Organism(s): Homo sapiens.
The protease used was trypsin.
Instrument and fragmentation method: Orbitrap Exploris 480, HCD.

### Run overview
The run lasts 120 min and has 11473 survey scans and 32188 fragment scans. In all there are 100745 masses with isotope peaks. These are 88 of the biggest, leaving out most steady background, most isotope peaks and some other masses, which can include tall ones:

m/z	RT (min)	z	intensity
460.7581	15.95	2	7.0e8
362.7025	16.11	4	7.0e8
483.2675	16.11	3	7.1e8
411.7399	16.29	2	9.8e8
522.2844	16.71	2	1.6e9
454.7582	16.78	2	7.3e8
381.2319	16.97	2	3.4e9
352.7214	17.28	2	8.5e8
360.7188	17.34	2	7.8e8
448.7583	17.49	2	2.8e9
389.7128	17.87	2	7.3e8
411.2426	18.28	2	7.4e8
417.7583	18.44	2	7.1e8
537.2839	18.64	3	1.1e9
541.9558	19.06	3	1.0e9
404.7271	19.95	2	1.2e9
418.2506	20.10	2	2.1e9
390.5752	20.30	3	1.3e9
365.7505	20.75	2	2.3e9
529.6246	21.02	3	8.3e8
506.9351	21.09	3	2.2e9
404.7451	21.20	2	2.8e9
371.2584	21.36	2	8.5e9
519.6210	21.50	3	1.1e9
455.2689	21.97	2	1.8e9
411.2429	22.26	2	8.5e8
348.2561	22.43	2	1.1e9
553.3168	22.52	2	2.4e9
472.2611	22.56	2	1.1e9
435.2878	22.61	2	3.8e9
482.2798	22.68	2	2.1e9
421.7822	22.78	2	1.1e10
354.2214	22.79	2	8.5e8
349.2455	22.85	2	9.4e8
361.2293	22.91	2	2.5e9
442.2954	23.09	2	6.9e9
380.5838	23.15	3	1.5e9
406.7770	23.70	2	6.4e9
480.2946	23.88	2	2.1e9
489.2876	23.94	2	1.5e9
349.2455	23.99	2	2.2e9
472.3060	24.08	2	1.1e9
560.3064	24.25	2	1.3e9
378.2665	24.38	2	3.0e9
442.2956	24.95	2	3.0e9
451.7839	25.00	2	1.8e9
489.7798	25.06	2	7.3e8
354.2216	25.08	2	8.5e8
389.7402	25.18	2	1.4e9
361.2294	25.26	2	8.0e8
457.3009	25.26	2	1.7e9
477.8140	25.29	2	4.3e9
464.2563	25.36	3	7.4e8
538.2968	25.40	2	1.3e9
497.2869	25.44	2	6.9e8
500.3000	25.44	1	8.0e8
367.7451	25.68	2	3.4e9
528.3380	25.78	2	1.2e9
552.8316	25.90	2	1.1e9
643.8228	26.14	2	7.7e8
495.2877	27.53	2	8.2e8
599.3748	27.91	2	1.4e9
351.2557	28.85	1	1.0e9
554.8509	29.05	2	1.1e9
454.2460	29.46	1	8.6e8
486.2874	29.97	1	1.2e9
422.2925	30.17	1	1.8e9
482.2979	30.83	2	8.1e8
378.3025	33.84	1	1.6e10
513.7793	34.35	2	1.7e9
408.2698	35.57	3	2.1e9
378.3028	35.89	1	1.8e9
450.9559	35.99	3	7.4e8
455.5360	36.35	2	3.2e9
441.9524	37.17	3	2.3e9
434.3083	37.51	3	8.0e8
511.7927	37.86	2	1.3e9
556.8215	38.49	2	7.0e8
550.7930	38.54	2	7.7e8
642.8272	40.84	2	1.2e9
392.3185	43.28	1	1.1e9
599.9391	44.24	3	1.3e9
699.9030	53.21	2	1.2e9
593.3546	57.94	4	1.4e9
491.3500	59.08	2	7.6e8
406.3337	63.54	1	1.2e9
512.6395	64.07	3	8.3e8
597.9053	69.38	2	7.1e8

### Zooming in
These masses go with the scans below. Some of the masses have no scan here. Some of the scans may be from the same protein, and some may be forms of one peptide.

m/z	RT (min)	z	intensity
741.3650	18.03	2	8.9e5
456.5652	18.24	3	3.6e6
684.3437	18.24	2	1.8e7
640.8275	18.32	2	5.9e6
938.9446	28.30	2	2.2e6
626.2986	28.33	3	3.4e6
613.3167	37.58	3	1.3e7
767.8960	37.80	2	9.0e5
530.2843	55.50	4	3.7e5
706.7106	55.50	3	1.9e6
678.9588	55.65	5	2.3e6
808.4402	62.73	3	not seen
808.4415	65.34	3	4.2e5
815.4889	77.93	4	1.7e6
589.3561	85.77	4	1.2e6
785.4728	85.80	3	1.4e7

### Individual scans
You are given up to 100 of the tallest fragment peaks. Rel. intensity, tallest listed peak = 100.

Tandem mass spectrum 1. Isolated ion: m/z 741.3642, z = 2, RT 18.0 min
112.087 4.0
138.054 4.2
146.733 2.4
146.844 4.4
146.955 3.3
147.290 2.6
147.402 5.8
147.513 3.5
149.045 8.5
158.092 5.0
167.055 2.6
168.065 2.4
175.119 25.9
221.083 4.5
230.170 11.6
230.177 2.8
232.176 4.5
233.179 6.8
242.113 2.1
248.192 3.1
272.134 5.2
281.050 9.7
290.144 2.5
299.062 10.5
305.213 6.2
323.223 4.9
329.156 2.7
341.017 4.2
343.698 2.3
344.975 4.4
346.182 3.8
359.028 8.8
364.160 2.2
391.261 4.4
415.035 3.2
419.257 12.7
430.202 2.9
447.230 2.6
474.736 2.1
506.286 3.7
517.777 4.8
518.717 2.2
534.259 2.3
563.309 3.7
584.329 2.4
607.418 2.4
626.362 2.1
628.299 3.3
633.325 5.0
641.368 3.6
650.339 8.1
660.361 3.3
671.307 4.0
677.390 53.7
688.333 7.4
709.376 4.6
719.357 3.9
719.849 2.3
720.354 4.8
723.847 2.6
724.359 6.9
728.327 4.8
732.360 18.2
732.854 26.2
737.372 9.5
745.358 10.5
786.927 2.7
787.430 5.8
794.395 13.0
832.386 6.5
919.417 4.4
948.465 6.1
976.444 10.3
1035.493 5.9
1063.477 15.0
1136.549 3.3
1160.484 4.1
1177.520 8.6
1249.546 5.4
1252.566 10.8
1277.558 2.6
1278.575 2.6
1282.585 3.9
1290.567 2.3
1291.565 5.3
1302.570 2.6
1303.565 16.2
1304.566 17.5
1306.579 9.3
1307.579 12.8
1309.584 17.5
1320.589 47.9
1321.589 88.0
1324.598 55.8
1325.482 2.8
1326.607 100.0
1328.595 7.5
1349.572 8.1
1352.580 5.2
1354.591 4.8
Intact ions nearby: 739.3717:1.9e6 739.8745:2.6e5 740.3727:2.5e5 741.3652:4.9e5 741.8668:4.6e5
Peptide: (+304.21)-NSGSSGPGSTGNR
P(correct): 0.99
Protein: Fibrinogen alpha chain (FGA, P02671)
Assigned peaks: 112.087 -> Imm-R-17, 158.092 -> y(1)-17, 175.119 -> y(1), 242.113 -> int SGP, 272.134 -> y(2)-17, 305.213 -> intact tag, 329.156 -> y(3)-17, 346.182 -> y(3), 391.261 -> a(1), 419.257 -> b(1), 430.202 -> y(4)-17, 447.230 -> y(4), 506.286 -> b(2), 534.259 -> y(5), 563.309 -> b(3), 650.339 -> b(4), 671.307 -> y(7)-17, 688.333 -> y(7), 709.376 -> a(5), 719.357 -> b(5)-18, 720.354 -> b(5)-17, 728.327 -> y(8)-17, 732.360 -> p-18(2+), 732.854 -> p-17(2+), 737.372 -> b(5), 745.358 -> y(8), 794.395 -> b(6), 832.386 -> y(9), 919.417 -> y(10), 948.465 -> b(8), 976.444 -> y(11), 1035.493 -> b(9), 1063.477 -> y(12), 1136.549 -> b(10), 1290.567 -> b(12)-17

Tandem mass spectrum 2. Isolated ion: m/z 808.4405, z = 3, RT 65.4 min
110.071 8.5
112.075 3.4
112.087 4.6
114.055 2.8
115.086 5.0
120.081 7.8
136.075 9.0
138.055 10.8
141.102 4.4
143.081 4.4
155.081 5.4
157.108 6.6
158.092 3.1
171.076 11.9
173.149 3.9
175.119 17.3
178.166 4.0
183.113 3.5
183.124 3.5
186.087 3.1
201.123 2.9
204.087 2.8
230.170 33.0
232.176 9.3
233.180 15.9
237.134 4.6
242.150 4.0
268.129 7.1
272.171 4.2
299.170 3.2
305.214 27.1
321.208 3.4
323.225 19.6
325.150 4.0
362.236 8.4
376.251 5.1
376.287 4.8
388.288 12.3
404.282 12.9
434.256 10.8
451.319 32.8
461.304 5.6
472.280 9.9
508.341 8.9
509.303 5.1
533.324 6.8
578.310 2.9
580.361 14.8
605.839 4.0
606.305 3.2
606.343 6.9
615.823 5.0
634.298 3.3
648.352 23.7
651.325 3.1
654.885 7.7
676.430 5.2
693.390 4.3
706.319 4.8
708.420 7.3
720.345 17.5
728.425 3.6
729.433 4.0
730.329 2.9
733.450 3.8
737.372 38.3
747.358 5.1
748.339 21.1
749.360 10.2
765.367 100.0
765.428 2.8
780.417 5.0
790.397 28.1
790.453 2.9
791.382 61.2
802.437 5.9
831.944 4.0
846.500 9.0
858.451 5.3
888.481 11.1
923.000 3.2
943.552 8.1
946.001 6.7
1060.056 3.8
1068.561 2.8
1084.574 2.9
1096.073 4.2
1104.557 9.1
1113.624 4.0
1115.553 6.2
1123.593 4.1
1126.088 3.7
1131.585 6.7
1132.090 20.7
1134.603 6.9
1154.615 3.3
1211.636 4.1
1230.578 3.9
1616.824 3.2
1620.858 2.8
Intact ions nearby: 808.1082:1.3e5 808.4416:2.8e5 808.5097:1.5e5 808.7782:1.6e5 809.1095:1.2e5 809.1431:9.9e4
Peptide: (+304.21)-EVDLK(+304.21)DYEDQQ(+0.98)K(+304.21)
P(correct): 0.98
Protein: Fibrinogen alpha chain (FGA, P02671)
Assigned peaks: 136.075 -> Imm-Y, 305.214 -> intact tag, 434.256 -> b(1), 451.319 -> y(1), 533.324 -> b(2), 580.361 -> y(2), 648.352 -> b(3), 654.885 -> b(6)(2+), 708.420 -> y(3), 802.437 -> p-18(3+), 831.944 -> y(8)(2+), 858.451 -> b(9)(2+), 888.481 -> y(9)(2+), 946.001 -> y(10)(2+), 1115.553 -> y(6), 1230.578 -> y(7)

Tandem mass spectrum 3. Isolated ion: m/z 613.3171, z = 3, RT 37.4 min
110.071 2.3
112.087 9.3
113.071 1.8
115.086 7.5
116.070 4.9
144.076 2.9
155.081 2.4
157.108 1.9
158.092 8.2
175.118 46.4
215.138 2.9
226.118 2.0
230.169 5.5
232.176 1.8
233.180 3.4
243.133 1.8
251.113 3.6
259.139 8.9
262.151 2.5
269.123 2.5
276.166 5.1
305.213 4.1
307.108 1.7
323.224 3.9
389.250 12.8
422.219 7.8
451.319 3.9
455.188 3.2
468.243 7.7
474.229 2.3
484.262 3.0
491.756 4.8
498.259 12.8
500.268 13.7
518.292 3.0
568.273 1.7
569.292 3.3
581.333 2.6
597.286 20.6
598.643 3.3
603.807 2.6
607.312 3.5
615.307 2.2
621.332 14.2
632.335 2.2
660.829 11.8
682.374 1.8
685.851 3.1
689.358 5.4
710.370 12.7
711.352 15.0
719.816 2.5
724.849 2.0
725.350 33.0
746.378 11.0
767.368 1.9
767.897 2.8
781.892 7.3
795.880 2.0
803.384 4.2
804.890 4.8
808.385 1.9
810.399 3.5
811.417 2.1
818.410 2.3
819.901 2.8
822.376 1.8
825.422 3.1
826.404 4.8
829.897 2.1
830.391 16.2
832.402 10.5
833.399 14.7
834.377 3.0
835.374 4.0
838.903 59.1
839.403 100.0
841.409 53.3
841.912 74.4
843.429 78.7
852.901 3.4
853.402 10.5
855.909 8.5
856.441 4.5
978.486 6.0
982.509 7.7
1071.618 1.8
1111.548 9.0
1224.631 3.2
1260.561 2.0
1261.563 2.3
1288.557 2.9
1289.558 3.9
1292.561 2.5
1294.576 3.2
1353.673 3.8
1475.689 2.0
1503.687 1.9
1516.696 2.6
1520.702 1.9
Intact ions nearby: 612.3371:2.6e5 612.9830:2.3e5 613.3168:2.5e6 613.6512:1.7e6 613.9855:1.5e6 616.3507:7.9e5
Peptide: (+304.21)-M(+31.99)ELERPGGNEITR
P(correct): 0.90
Protein: Fibrinogen alpha chain (FGA, P02671)
Assigned peaks: 112.087 -> Imm-R-17, 155.081 -> int PG, 157.108 -> y(1)-18, 158.092 -> y(1)-17, 175.118 -> y(1), 215.138 -> int IT, 243.133 -> int EL, 259.139 -> y(2)-17, 276.166 -> y(2), 305.213 -> intact tag, 389.250 -> y(3), 422.219 -> y(8)(2+), 455.188 -> int PGGNE, 468.243 -> b(1), 491.756 -> y(9)-17(2+), 498.259 -> b(5)(2+), 500.268 -> y(9)(2+), 518.292 -> y(4), 568.273 -> int PGGNEI, 569.292 -> a(2), 597.286 -> b(2), 603.807 -> b(8)(2+), 607.312 -> p-18(3+), 615.307 -> y(5)-17, 621.332 -> y(11)(2+), 632.335 -> y(5), 660.829 -> b(9)(2+), 682.374 -> a(3), 685.851 -> y(12)(2+), 689.358 -> y(6), 710.370 -> b(3), 725.350 -> b(10)(2+), 746.378 -> y(7), 781.892 -> b(11)(2+), 825.422 -> y(8)-18, 826.404 -> y(8)-17, 843.429 -> y(8), 978.486 -> b(5)-17, 982.509 -> y(9)-17, 1111.548 -> y(10)-17, 1224.631 -> y(11)-17, 1353.673 -> y(12)-17

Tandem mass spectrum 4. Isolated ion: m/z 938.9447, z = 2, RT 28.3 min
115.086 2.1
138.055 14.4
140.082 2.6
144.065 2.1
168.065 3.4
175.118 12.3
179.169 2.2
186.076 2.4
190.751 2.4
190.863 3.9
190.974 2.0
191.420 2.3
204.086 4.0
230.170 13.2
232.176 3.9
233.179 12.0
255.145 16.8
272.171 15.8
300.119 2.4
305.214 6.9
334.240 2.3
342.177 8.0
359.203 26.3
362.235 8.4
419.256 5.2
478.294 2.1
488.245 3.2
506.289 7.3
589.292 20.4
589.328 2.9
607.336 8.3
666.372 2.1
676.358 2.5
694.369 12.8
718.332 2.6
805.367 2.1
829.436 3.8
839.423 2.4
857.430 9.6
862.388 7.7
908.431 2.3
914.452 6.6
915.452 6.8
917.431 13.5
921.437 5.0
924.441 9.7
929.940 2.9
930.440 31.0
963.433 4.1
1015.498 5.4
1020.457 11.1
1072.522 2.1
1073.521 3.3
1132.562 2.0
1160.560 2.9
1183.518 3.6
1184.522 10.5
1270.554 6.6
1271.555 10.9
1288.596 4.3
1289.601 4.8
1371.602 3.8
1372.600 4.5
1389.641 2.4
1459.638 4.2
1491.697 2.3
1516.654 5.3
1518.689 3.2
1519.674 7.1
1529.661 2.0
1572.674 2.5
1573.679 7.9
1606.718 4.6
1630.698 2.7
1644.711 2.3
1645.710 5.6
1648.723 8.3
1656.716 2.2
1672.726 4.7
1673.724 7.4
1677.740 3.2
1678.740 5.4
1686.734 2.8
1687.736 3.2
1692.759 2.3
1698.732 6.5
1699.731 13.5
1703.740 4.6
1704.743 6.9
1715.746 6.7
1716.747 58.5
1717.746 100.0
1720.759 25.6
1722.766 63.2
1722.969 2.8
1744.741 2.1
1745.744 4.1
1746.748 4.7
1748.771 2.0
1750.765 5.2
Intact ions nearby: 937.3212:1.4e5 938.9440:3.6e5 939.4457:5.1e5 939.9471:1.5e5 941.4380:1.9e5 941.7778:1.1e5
Peptide: (+304.21)-GGSTSYGTGSETESPR
P(correct): 0.99
Protein: Fibrinogen alpha chain (FGA, P02671)
Assigned peaks: 175.118 -> y(1), 255.145 -> y(2)-17, 272.171 -> y(2), 305.214 -> intact tag, 334.240 -> a(1), 342.177 -> y(3)-17, 359.203 -> y(3), 362.235 -> b(1), 419.256 -> b(2), 478.294 -> a(3), 488.245 -> y(4), 506.289 -> b(3), 589.292 -> y(5), 589.328 -> b(4)-18, 607.336 -> b(4), 666.372 -> a(5), 676.358 -> b(5)-18, 694.369 -> b(5), 718.332 -> y(6), 805.367 -> y(7), 829.436 -> a(6), 839.423 -> b(6)-18, 857.430 -> b(6), 862.388 -> y(8), 914.452 -> b(7), 915.452 -> b(7) isotope, 929.940 -> p-18(2+), 963.433 -> y(9), 1015.498 -> b(8), 1020.457 -> y(10), 1072.522 -> b(9), 1183.518 -> y(11), 1270.554 -> y(12), 1288.596 -> b(11), 1289.601 -> b(11) isotope, 1371.602 -> y(13), 1372.600 -> y(13) isotope, 1389.641 -> b(12), 1518.689 -> b(13)

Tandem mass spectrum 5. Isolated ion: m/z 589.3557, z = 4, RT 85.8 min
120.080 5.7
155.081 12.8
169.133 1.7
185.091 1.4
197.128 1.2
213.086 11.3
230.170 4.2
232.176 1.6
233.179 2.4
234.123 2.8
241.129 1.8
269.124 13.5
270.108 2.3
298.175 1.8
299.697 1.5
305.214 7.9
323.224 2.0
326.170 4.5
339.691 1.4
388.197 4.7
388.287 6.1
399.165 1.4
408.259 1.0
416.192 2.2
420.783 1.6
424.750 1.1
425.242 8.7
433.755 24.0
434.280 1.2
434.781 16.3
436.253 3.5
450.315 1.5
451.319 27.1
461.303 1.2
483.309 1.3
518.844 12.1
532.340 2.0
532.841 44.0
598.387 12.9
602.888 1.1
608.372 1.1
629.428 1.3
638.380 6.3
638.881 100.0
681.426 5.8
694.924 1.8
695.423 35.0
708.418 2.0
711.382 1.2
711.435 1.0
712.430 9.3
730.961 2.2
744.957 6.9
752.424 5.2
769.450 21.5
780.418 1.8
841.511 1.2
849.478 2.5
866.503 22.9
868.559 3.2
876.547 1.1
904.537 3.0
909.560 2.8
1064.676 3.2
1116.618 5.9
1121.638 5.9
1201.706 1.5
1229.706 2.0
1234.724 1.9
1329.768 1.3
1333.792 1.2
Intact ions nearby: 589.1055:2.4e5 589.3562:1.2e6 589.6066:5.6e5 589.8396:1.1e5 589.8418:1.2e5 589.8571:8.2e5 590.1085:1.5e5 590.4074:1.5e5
Peptide: (+304.21)-MK(+304.21)PVPDLVPGNFK(+304.21)
P(correct): 0.99
Protein: Fibrinogen alpha chain (FGA, P02671)
Assigned peaks: 120.080 -> Imm-F, 155.081 -> int PG, 169.133 -> int PV-28, 185.091 -> int PD-28, 197.128 -> int PV, 213.086 -> int PD, 269.124 -> int PGN, 299.697 -> y(2)(2+), 305.214 -> intact tag, 326.170 -> int PDL, 408.259 -> a(1), 416.192 -> int PGNF, 425.242 -> y(5)-17(2+), 433.755 -> y(5)(2+), 434.781 -> b(2)(2+), 436.253 -> b(1), 451.319 -> y(1), 483.309 -> b(3)(2+), 532.841 -> b(4)(2+), 598.387 -> y(2), 629.428 -> int K(+304.21)PV, 638.881 -> b(6)(2+), 695.423 -> b(7)(2+), 712.430 -> y(3), 744.957 -> b(8)(2+), 752.424 -> y(4)-17, 769.450 -> y(4), 849.478 -> y(5)-17, 866.503 -> y(5), 868.559 -> b(2), 1064.676 -> b(4)

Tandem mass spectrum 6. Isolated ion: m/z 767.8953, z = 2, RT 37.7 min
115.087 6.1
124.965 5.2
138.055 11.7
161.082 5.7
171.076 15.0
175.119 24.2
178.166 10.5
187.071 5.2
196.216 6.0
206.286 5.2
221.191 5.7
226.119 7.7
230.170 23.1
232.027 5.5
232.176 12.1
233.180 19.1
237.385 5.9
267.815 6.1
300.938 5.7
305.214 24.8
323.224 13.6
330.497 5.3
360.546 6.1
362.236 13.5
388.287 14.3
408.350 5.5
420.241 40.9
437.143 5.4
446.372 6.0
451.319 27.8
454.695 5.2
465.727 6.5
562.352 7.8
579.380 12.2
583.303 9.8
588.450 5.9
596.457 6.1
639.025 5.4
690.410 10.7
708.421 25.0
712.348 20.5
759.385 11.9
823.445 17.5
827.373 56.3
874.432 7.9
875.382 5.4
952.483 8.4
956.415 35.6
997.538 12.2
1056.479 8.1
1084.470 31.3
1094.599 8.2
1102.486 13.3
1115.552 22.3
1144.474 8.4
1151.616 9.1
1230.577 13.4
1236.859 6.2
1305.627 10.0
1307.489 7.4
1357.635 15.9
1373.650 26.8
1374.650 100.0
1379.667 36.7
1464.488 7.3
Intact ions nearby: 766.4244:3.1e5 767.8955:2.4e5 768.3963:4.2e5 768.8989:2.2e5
Compared with scan 2, this peptide measures about 888.52 Da lighter. Shared peaks include that scan's y(1), y(3) and y(6).
Peptide: (+304.21)-DYEDQ(+0.98)QK(+304.21)
P(correct): 0.99
Protein: Fibrinogen alpha chain (FGA, P02671)
Assigned peaks: 305.214 -> intact tag, 420.241 -> b(1), 451.319 -> y(1), 562.352 -> y(2)-17, 579.380 -> y(2), 583.303 -> b(2), 690.410 -> y(3)-18, 708.421 -> y(3), 712.348 -> b(3), 759.385 -> p-17(2+), 823.445 -> y(4), 827.373 -> b(4), 952.483 -> y(5), 956.415 -> b(5), 1056.479 -> a(6), 1084.470 -> b(6), 1115.552 -> y(6)

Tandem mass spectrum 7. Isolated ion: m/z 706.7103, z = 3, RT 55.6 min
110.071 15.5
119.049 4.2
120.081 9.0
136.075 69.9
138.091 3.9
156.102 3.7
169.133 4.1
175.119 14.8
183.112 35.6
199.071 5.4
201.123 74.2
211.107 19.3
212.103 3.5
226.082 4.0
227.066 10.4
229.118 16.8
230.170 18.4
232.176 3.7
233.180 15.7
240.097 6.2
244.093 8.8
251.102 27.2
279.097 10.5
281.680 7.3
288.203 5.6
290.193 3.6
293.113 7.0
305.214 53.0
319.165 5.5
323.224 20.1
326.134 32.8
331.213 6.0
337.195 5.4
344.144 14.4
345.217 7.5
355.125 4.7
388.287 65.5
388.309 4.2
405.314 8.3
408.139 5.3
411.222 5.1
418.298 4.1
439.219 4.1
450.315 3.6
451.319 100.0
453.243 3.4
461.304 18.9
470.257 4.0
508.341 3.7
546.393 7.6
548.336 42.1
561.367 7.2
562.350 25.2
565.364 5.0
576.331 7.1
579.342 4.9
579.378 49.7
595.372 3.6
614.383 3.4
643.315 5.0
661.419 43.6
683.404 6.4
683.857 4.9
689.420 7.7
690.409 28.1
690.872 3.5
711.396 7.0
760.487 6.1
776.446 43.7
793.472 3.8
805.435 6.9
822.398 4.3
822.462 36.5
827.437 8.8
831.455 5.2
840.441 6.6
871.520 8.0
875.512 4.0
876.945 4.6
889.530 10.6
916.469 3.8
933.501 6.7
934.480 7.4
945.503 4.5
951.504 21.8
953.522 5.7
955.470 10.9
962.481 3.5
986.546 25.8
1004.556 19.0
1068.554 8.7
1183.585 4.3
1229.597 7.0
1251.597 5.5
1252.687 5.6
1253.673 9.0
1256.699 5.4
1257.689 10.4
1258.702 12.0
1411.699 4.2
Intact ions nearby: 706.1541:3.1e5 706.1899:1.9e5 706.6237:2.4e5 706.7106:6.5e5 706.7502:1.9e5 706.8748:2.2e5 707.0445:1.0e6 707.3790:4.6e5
Peptide: EVDLK(+304.21)DYEDQQK(+304.21)
P(correct): 0.99
Protein: Fibrinogen alpha chain (FGA, P02671)
Assigned peaks: 136.075 -> Imm-Y, 201.123 -> a(2), 211.107 -> b(2)-18, 229.118 -> b(2), 244.093 -> int DQ, 251.102 -> int DY-28, 279.097 -> int DY, 281.680 -> y(2)-17(2+), 290.193 -> y(2)(2+), 293.113 -> int YE, 305.214 -> intact tag, 326.134 -> b(3)-18, 344.144 -> b(3), 408.139 -> int DYE, 439.219 -> b(4)-18, 451.319 -> y(1), 546.393 -> int LK(+304.21), 548.336 -> int K(+304.21)D, 561.367 -> y(2)-18, 562.350 -> y(2)-17, 579.378 -> y(2), 661.419 -> int DLK(+304.21), 690.409 -> y(3)-17, 711.396 -> int K(+304.21)DY, 760.487 -> int VDLK(+304.21), 776.446 -> int DLK(+304.21)D, 805.435 -> y(4)-17, 822.462 -> y(4), 831.455 -> y(8)(2+), 840.441 -> int K(+304.21)DYE, 871.520 -> b(5)-18, 889.530 -> b(5), 933.501 -> y(5)-18, 934.480 -> y(5)-17, 945.503 -> y(10)(2+), 951.504 -> y(5), 986.546 -> b(6)-18, 1004.556 -> b(6), 1229.597 -> y(7), 1411.699 -> b(9)

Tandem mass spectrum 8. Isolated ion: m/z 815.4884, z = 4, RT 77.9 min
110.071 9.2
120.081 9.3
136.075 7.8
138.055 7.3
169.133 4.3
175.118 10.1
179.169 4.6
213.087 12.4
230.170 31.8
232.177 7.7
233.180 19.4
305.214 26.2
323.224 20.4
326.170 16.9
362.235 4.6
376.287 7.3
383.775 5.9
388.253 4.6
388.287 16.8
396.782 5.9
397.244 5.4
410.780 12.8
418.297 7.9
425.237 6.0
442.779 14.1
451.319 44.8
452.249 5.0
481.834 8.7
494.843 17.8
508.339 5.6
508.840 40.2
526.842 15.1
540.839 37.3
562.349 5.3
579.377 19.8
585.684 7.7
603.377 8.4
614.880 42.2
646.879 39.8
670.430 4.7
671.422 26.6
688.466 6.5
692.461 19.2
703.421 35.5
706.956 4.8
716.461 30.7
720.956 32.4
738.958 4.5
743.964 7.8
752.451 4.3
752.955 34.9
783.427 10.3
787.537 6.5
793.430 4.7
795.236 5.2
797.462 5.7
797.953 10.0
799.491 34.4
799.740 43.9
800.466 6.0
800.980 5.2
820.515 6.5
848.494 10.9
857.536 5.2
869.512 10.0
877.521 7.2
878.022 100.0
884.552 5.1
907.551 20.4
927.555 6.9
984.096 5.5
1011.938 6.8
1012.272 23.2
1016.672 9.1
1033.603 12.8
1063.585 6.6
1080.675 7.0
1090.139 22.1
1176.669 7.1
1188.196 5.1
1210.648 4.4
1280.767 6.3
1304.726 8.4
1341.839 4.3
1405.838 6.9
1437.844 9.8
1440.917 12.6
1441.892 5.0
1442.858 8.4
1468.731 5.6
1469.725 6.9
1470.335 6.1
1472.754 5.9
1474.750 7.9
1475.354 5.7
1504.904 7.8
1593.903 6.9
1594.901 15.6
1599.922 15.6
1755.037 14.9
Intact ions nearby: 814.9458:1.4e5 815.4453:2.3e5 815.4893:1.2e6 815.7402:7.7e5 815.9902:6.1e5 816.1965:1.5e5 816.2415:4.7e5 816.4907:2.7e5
Peptide: (+304.21)-M(+15.99)K(+304.21)PVPDLVPGNFK(+304.21)SQLQK(+304.21)
P(correct): 0.99
Protein: Fibrinogen alpha chain (FGA, P02671)
Assigned peaks: 120.081 -> Imm-F, 305.214 -> intact tag, 326.170 -> int PDL, 425.237 -> int VPDL, 442.779 -> b(2)(2+), 451.319 -> y(1), 452.249 -> b(1), 540.839 -> b(4)(2+), 562.349 -> y(2)-17, 579.377 -> y(2), 585.684 -> y(10)(3+), 646.879 -> b(6)(2+), 670.430 -> y(6)(2+), 692.461 -> y(3), 703.421 -> b(7)(2+), 743.964 -> y(7)(2+), 752.955 -> b(8)(2+), 799.491 -> p-64(4+), 799.740 -> p-64(4+) isotope, 800.980 -> y(8)(2+), 820.515 -> y(4), 848.494 -> int PGNFK(+304.21), 869.512 -> y(10)-17(2+), 878.022 -> y(10)(2+), 884.552 -> b(2), 907.551 -> y(5), 927.555 -> y(11)(2+), 984.096 -> y(12)(2+), 1016.672 -> b(4)-64, 1080.675 -> b(4), 1090.139 -> y(14)(2+), 1188.196 -> y(16)(2+), 1341.839 -> b(7)-64, 1405.838 -> b(7), 1504.904 -> b(8), 1755.037 -> y(10)

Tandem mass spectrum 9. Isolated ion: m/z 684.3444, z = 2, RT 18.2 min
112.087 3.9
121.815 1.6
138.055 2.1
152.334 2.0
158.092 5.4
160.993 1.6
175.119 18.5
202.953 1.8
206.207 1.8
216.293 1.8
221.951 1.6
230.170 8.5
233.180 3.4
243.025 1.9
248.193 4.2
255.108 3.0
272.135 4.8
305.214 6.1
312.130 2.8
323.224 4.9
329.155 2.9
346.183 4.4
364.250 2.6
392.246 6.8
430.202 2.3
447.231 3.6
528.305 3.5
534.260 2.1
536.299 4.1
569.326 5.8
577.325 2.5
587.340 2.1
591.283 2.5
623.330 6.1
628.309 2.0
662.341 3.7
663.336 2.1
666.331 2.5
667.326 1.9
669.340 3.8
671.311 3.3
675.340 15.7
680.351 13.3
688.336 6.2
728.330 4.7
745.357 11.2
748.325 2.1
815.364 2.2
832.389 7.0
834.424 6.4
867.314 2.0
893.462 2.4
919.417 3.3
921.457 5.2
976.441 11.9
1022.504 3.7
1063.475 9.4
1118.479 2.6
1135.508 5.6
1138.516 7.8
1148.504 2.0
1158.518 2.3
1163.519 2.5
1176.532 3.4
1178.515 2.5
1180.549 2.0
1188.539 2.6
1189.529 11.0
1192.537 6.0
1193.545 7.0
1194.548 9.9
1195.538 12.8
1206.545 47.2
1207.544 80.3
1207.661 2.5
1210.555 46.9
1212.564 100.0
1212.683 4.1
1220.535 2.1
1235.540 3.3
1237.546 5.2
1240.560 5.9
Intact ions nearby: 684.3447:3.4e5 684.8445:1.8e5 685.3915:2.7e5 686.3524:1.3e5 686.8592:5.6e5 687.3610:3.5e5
Relative to scan 1, the neutral mass is about 114.04 Da lighter. Recurring here: that scan's y(3), y(4), y(5), y(7), y(8), y(9), y(10) and y(11). Moved by the same mass: scan 1's b(2) to 392.246 (b(1) here), b(4) to 536.299 (b(3) here), b(5) to 623.330 (b(4) here), b(6) to 680.351 (b(5) here), b(8) to 834.424 (b(7) here).
Peptide: (+304.21)-SGSSGPGSTGNR
P(correct): 0.99
Protein: Fibrinogen alpha chain (FGA, P02671)
Assigned peaks: 112.087 -> Imm-R-17, 158.092 -> y(1)-17, 175.119 -> y(1), 272.135 -> y(2)-17, 305.214 -> intact tag, 329.155 -> y(3)-17, 346.183 -> y(3), 364.250 -> a(1), 392.246 -> b(1), 430.202 -> y(4)-17, 447.231 -> y(4), 534.260 -> y(5), 536.299 -> b(3), 591.283 -> y(6), 623.330 -> b(4), 662.341 -> b(5)-18, 671.311 -> y(7)-17, 675.340 -> p-18(2+), 680.351 -> b(5), 688.336 -> y(7), 728.330 -> y(8)-17, 745.357 -> y(8), 815.364 -> y(9)-17, 832.389 -> y(9), 834.424 -> b(7), 893.462 -> a(8), 919.417 -> y(10), 921.457 -> b(8), 976.441 -> y(11), 1022.504 -> b(9), 1176.532 -> b(11)-17

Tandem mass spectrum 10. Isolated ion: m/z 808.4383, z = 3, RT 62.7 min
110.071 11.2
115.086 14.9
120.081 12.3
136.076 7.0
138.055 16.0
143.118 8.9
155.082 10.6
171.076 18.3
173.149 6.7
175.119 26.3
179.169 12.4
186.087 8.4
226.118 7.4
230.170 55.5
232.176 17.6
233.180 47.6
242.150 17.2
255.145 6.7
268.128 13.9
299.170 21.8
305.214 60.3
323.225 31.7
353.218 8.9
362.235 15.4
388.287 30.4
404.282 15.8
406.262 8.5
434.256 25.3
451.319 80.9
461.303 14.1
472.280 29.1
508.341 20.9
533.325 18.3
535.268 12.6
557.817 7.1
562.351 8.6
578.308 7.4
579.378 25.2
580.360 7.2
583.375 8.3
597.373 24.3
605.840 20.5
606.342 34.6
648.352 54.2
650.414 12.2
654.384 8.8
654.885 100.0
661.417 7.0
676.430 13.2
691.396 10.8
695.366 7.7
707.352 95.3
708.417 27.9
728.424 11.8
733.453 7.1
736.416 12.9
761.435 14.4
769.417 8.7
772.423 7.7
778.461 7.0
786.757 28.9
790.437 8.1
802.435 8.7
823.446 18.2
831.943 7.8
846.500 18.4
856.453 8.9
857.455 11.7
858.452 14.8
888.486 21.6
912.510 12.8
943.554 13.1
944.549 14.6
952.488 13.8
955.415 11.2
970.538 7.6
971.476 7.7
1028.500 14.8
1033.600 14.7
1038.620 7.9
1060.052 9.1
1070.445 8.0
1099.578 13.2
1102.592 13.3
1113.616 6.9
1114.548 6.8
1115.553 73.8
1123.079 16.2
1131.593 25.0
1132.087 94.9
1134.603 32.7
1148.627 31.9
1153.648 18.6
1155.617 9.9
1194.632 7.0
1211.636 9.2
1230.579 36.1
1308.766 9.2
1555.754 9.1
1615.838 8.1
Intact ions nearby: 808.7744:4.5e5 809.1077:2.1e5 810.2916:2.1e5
The same precursor as scan 2, but 3 min earlier. Shared peaks include that scan's b(9)(2+), y(1), y(2), y(3), y(6), y(7), y(8)(2+) and y(9)(2+).
Peptide: (+304.21)-EVDLK(+304.21)DYEDQQ(+0.98)K(+304.21)
P(correct): 0.60
Next best: (+304.21)-EVDLK(+304.21)DYEDQ(+0.98)QK(+304.21) - 0.40
The doubt is over which residue is modified.
Protein: Fibrinogen alpha chain (FGA, P02671)
Assigned peaks (top candidate): 136.076 -> Imm-Y, 305.214 -> intact tag, 406.262 -> a(1), 434.256 -> b(1), 451.319 -> y(1), 533.325 -> b(2), 562.351 -> y(2)-18, 580.360 -> y(2), 597.373 -> b(5)(2+), 648.352 -> b(3), 654.885 -> b(6)(2+), 661.417 -> int DLK(+304.21), 691.396 -> y(3)-17, 708.417 -> y(3), 736.416 -> b(7)(2+), 761.435 -> b(4), 802.435 -> p-18(3+), 823.446 -> y(4), 831.943 -> y(8)(2+), 858.452 -> b(9)(2+), 888.486 -> y(9)(2+), 952.488 -> y(5), 1115.553 -> y(6), 1230.579 -> y(7), 1308.766 -> b(6)

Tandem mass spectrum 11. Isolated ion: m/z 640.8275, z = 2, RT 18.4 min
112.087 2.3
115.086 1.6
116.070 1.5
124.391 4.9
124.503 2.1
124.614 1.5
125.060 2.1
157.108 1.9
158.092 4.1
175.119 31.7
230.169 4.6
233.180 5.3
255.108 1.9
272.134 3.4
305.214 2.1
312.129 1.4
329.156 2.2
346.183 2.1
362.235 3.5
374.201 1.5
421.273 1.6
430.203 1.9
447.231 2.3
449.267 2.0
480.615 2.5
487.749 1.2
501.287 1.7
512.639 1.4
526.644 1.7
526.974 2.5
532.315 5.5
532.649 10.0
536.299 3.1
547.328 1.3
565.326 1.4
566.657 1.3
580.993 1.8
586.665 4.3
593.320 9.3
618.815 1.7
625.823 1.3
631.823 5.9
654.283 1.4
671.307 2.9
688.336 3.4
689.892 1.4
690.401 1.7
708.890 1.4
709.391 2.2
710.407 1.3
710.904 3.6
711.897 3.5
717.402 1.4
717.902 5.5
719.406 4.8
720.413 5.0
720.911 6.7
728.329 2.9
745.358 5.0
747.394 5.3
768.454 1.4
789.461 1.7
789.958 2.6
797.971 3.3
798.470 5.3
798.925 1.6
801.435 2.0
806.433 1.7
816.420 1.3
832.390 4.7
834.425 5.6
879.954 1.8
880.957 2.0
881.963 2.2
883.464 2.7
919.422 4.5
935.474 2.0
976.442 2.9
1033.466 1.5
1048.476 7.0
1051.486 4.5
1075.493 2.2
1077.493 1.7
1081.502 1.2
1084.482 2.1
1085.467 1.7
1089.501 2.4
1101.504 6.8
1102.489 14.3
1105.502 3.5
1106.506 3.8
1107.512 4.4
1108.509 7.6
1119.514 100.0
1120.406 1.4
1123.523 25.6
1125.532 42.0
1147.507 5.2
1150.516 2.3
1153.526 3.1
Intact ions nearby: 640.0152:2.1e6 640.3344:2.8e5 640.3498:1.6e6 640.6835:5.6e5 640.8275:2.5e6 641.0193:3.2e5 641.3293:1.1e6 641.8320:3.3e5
Against scan 9, the neutral mass is about 87.03 Da lighter. Recurring here: scan 9's y(1), y(3), y(4), y(7), y(8), y(9) and y(10). Shifted by that mass: scan 9's b(3) to 449.267 (b(2) here), b(4) to 536.299 (b(3) here), b(5) to 593.320 (b(4) here), b(7) to 747.394 (b(6) here), b(8) to 834.425 (b(7) here).
Peptide: (+304.21)-GSSGPGSTGNR
P(correct): 0.99
Protein: Fibrinogen alpha chain (FGA, P02671)
Assigned peaks: 112.087 -> Imm-R-17, 157.108 -> y(1)-18, 158.092 -> y(1)-17, 175.119 -> y(1), 272.134 -> y(2)-17, 305.214 -> intact tag, 329.156 -> y(3)-17, 346.183 -> y(3), 362.235 -> b(1), 421.273 -> a(2), 430.203 -> y(4)-17, 447.231 -> y(4), 449.267 -> b(2), 536.299 -> b(3), 565.326 -> a(4), 593.320 -> b(4), 631.823 -> p-18(2+), 671.307 -> y(7)-17, 688.336 -> y(7), 728.329 -> y(8)-17, 745.358 -> y(8), 747.394 -> b(6), 806.433 -> a(7), 816.420 -> b(7)-18, 832.390 -> y(9), 834.425 -> b(7), 919.422 -> y(10), 935.474 -> b(8)

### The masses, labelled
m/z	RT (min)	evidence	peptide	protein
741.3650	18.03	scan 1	(+304.21)-NSGSSGPGSTGNR	FGA
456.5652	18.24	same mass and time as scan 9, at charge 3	(+304.21)-SGSSGPGSTGNR	FGA
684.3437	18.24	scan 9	(+304.21)-SGSSGPGSTGNR	FGA
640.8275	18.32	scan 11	(+304.21)-GSSGPGSTGNR	FGA
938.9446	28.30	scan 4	(+304.21)-GGSTSYGTGSETESPR	FGA
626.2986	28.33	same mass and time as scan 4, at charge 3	(+304.21)-GGSTSYGTGSETESPR	FGA
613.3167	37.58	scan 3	(+304.21)-M(+31.99)ELERPGGNEITR	FGA
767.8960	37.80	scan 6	(+304.21)-DYEDQ(+0.98)QK(+304.21)	FGA
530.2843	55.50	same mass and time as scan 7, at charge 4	EVDLK(+304.21)DYEDQQK(+304.21)	FGA
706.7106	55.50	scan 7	EVDLK(+304.21)DYEDQQK(+304.21)	FGA
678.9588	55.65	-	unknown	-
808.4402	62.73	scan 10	(+304.21)-EVDLK(+304.21)DYEDQQ(+0.98)K(+304.21) (site uncertain)	FGA
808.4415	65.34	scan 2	(+304.21)-EVDLK(+304.21)DYEDQQ(+0.98)K(+304.21)	FGA
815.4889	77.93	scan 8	(+304.21)-M(+15.99)K(+304.21)PVPDLVPGNFK(+304.21)SQLQK(+304.21)	FGA
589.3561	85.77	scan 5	(+304.21)-MK(+304.21)PVPDLVPGNFK(+304.21)	FGA
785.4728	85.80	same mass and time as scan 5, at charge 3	(+304.21)-MK(+304.21)PVPDLVPGNFK(+304.21)	FGA

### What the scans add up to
- Scans 1, 2, 3, 4, 5, 6, 7, 8, 9, 10 and 11: 9 peptides of Fibrinogen alpha chain (FGA, P02671). These scans cover residues 191-202, 226-243, 259-287 and 296-308 of its 866 residues.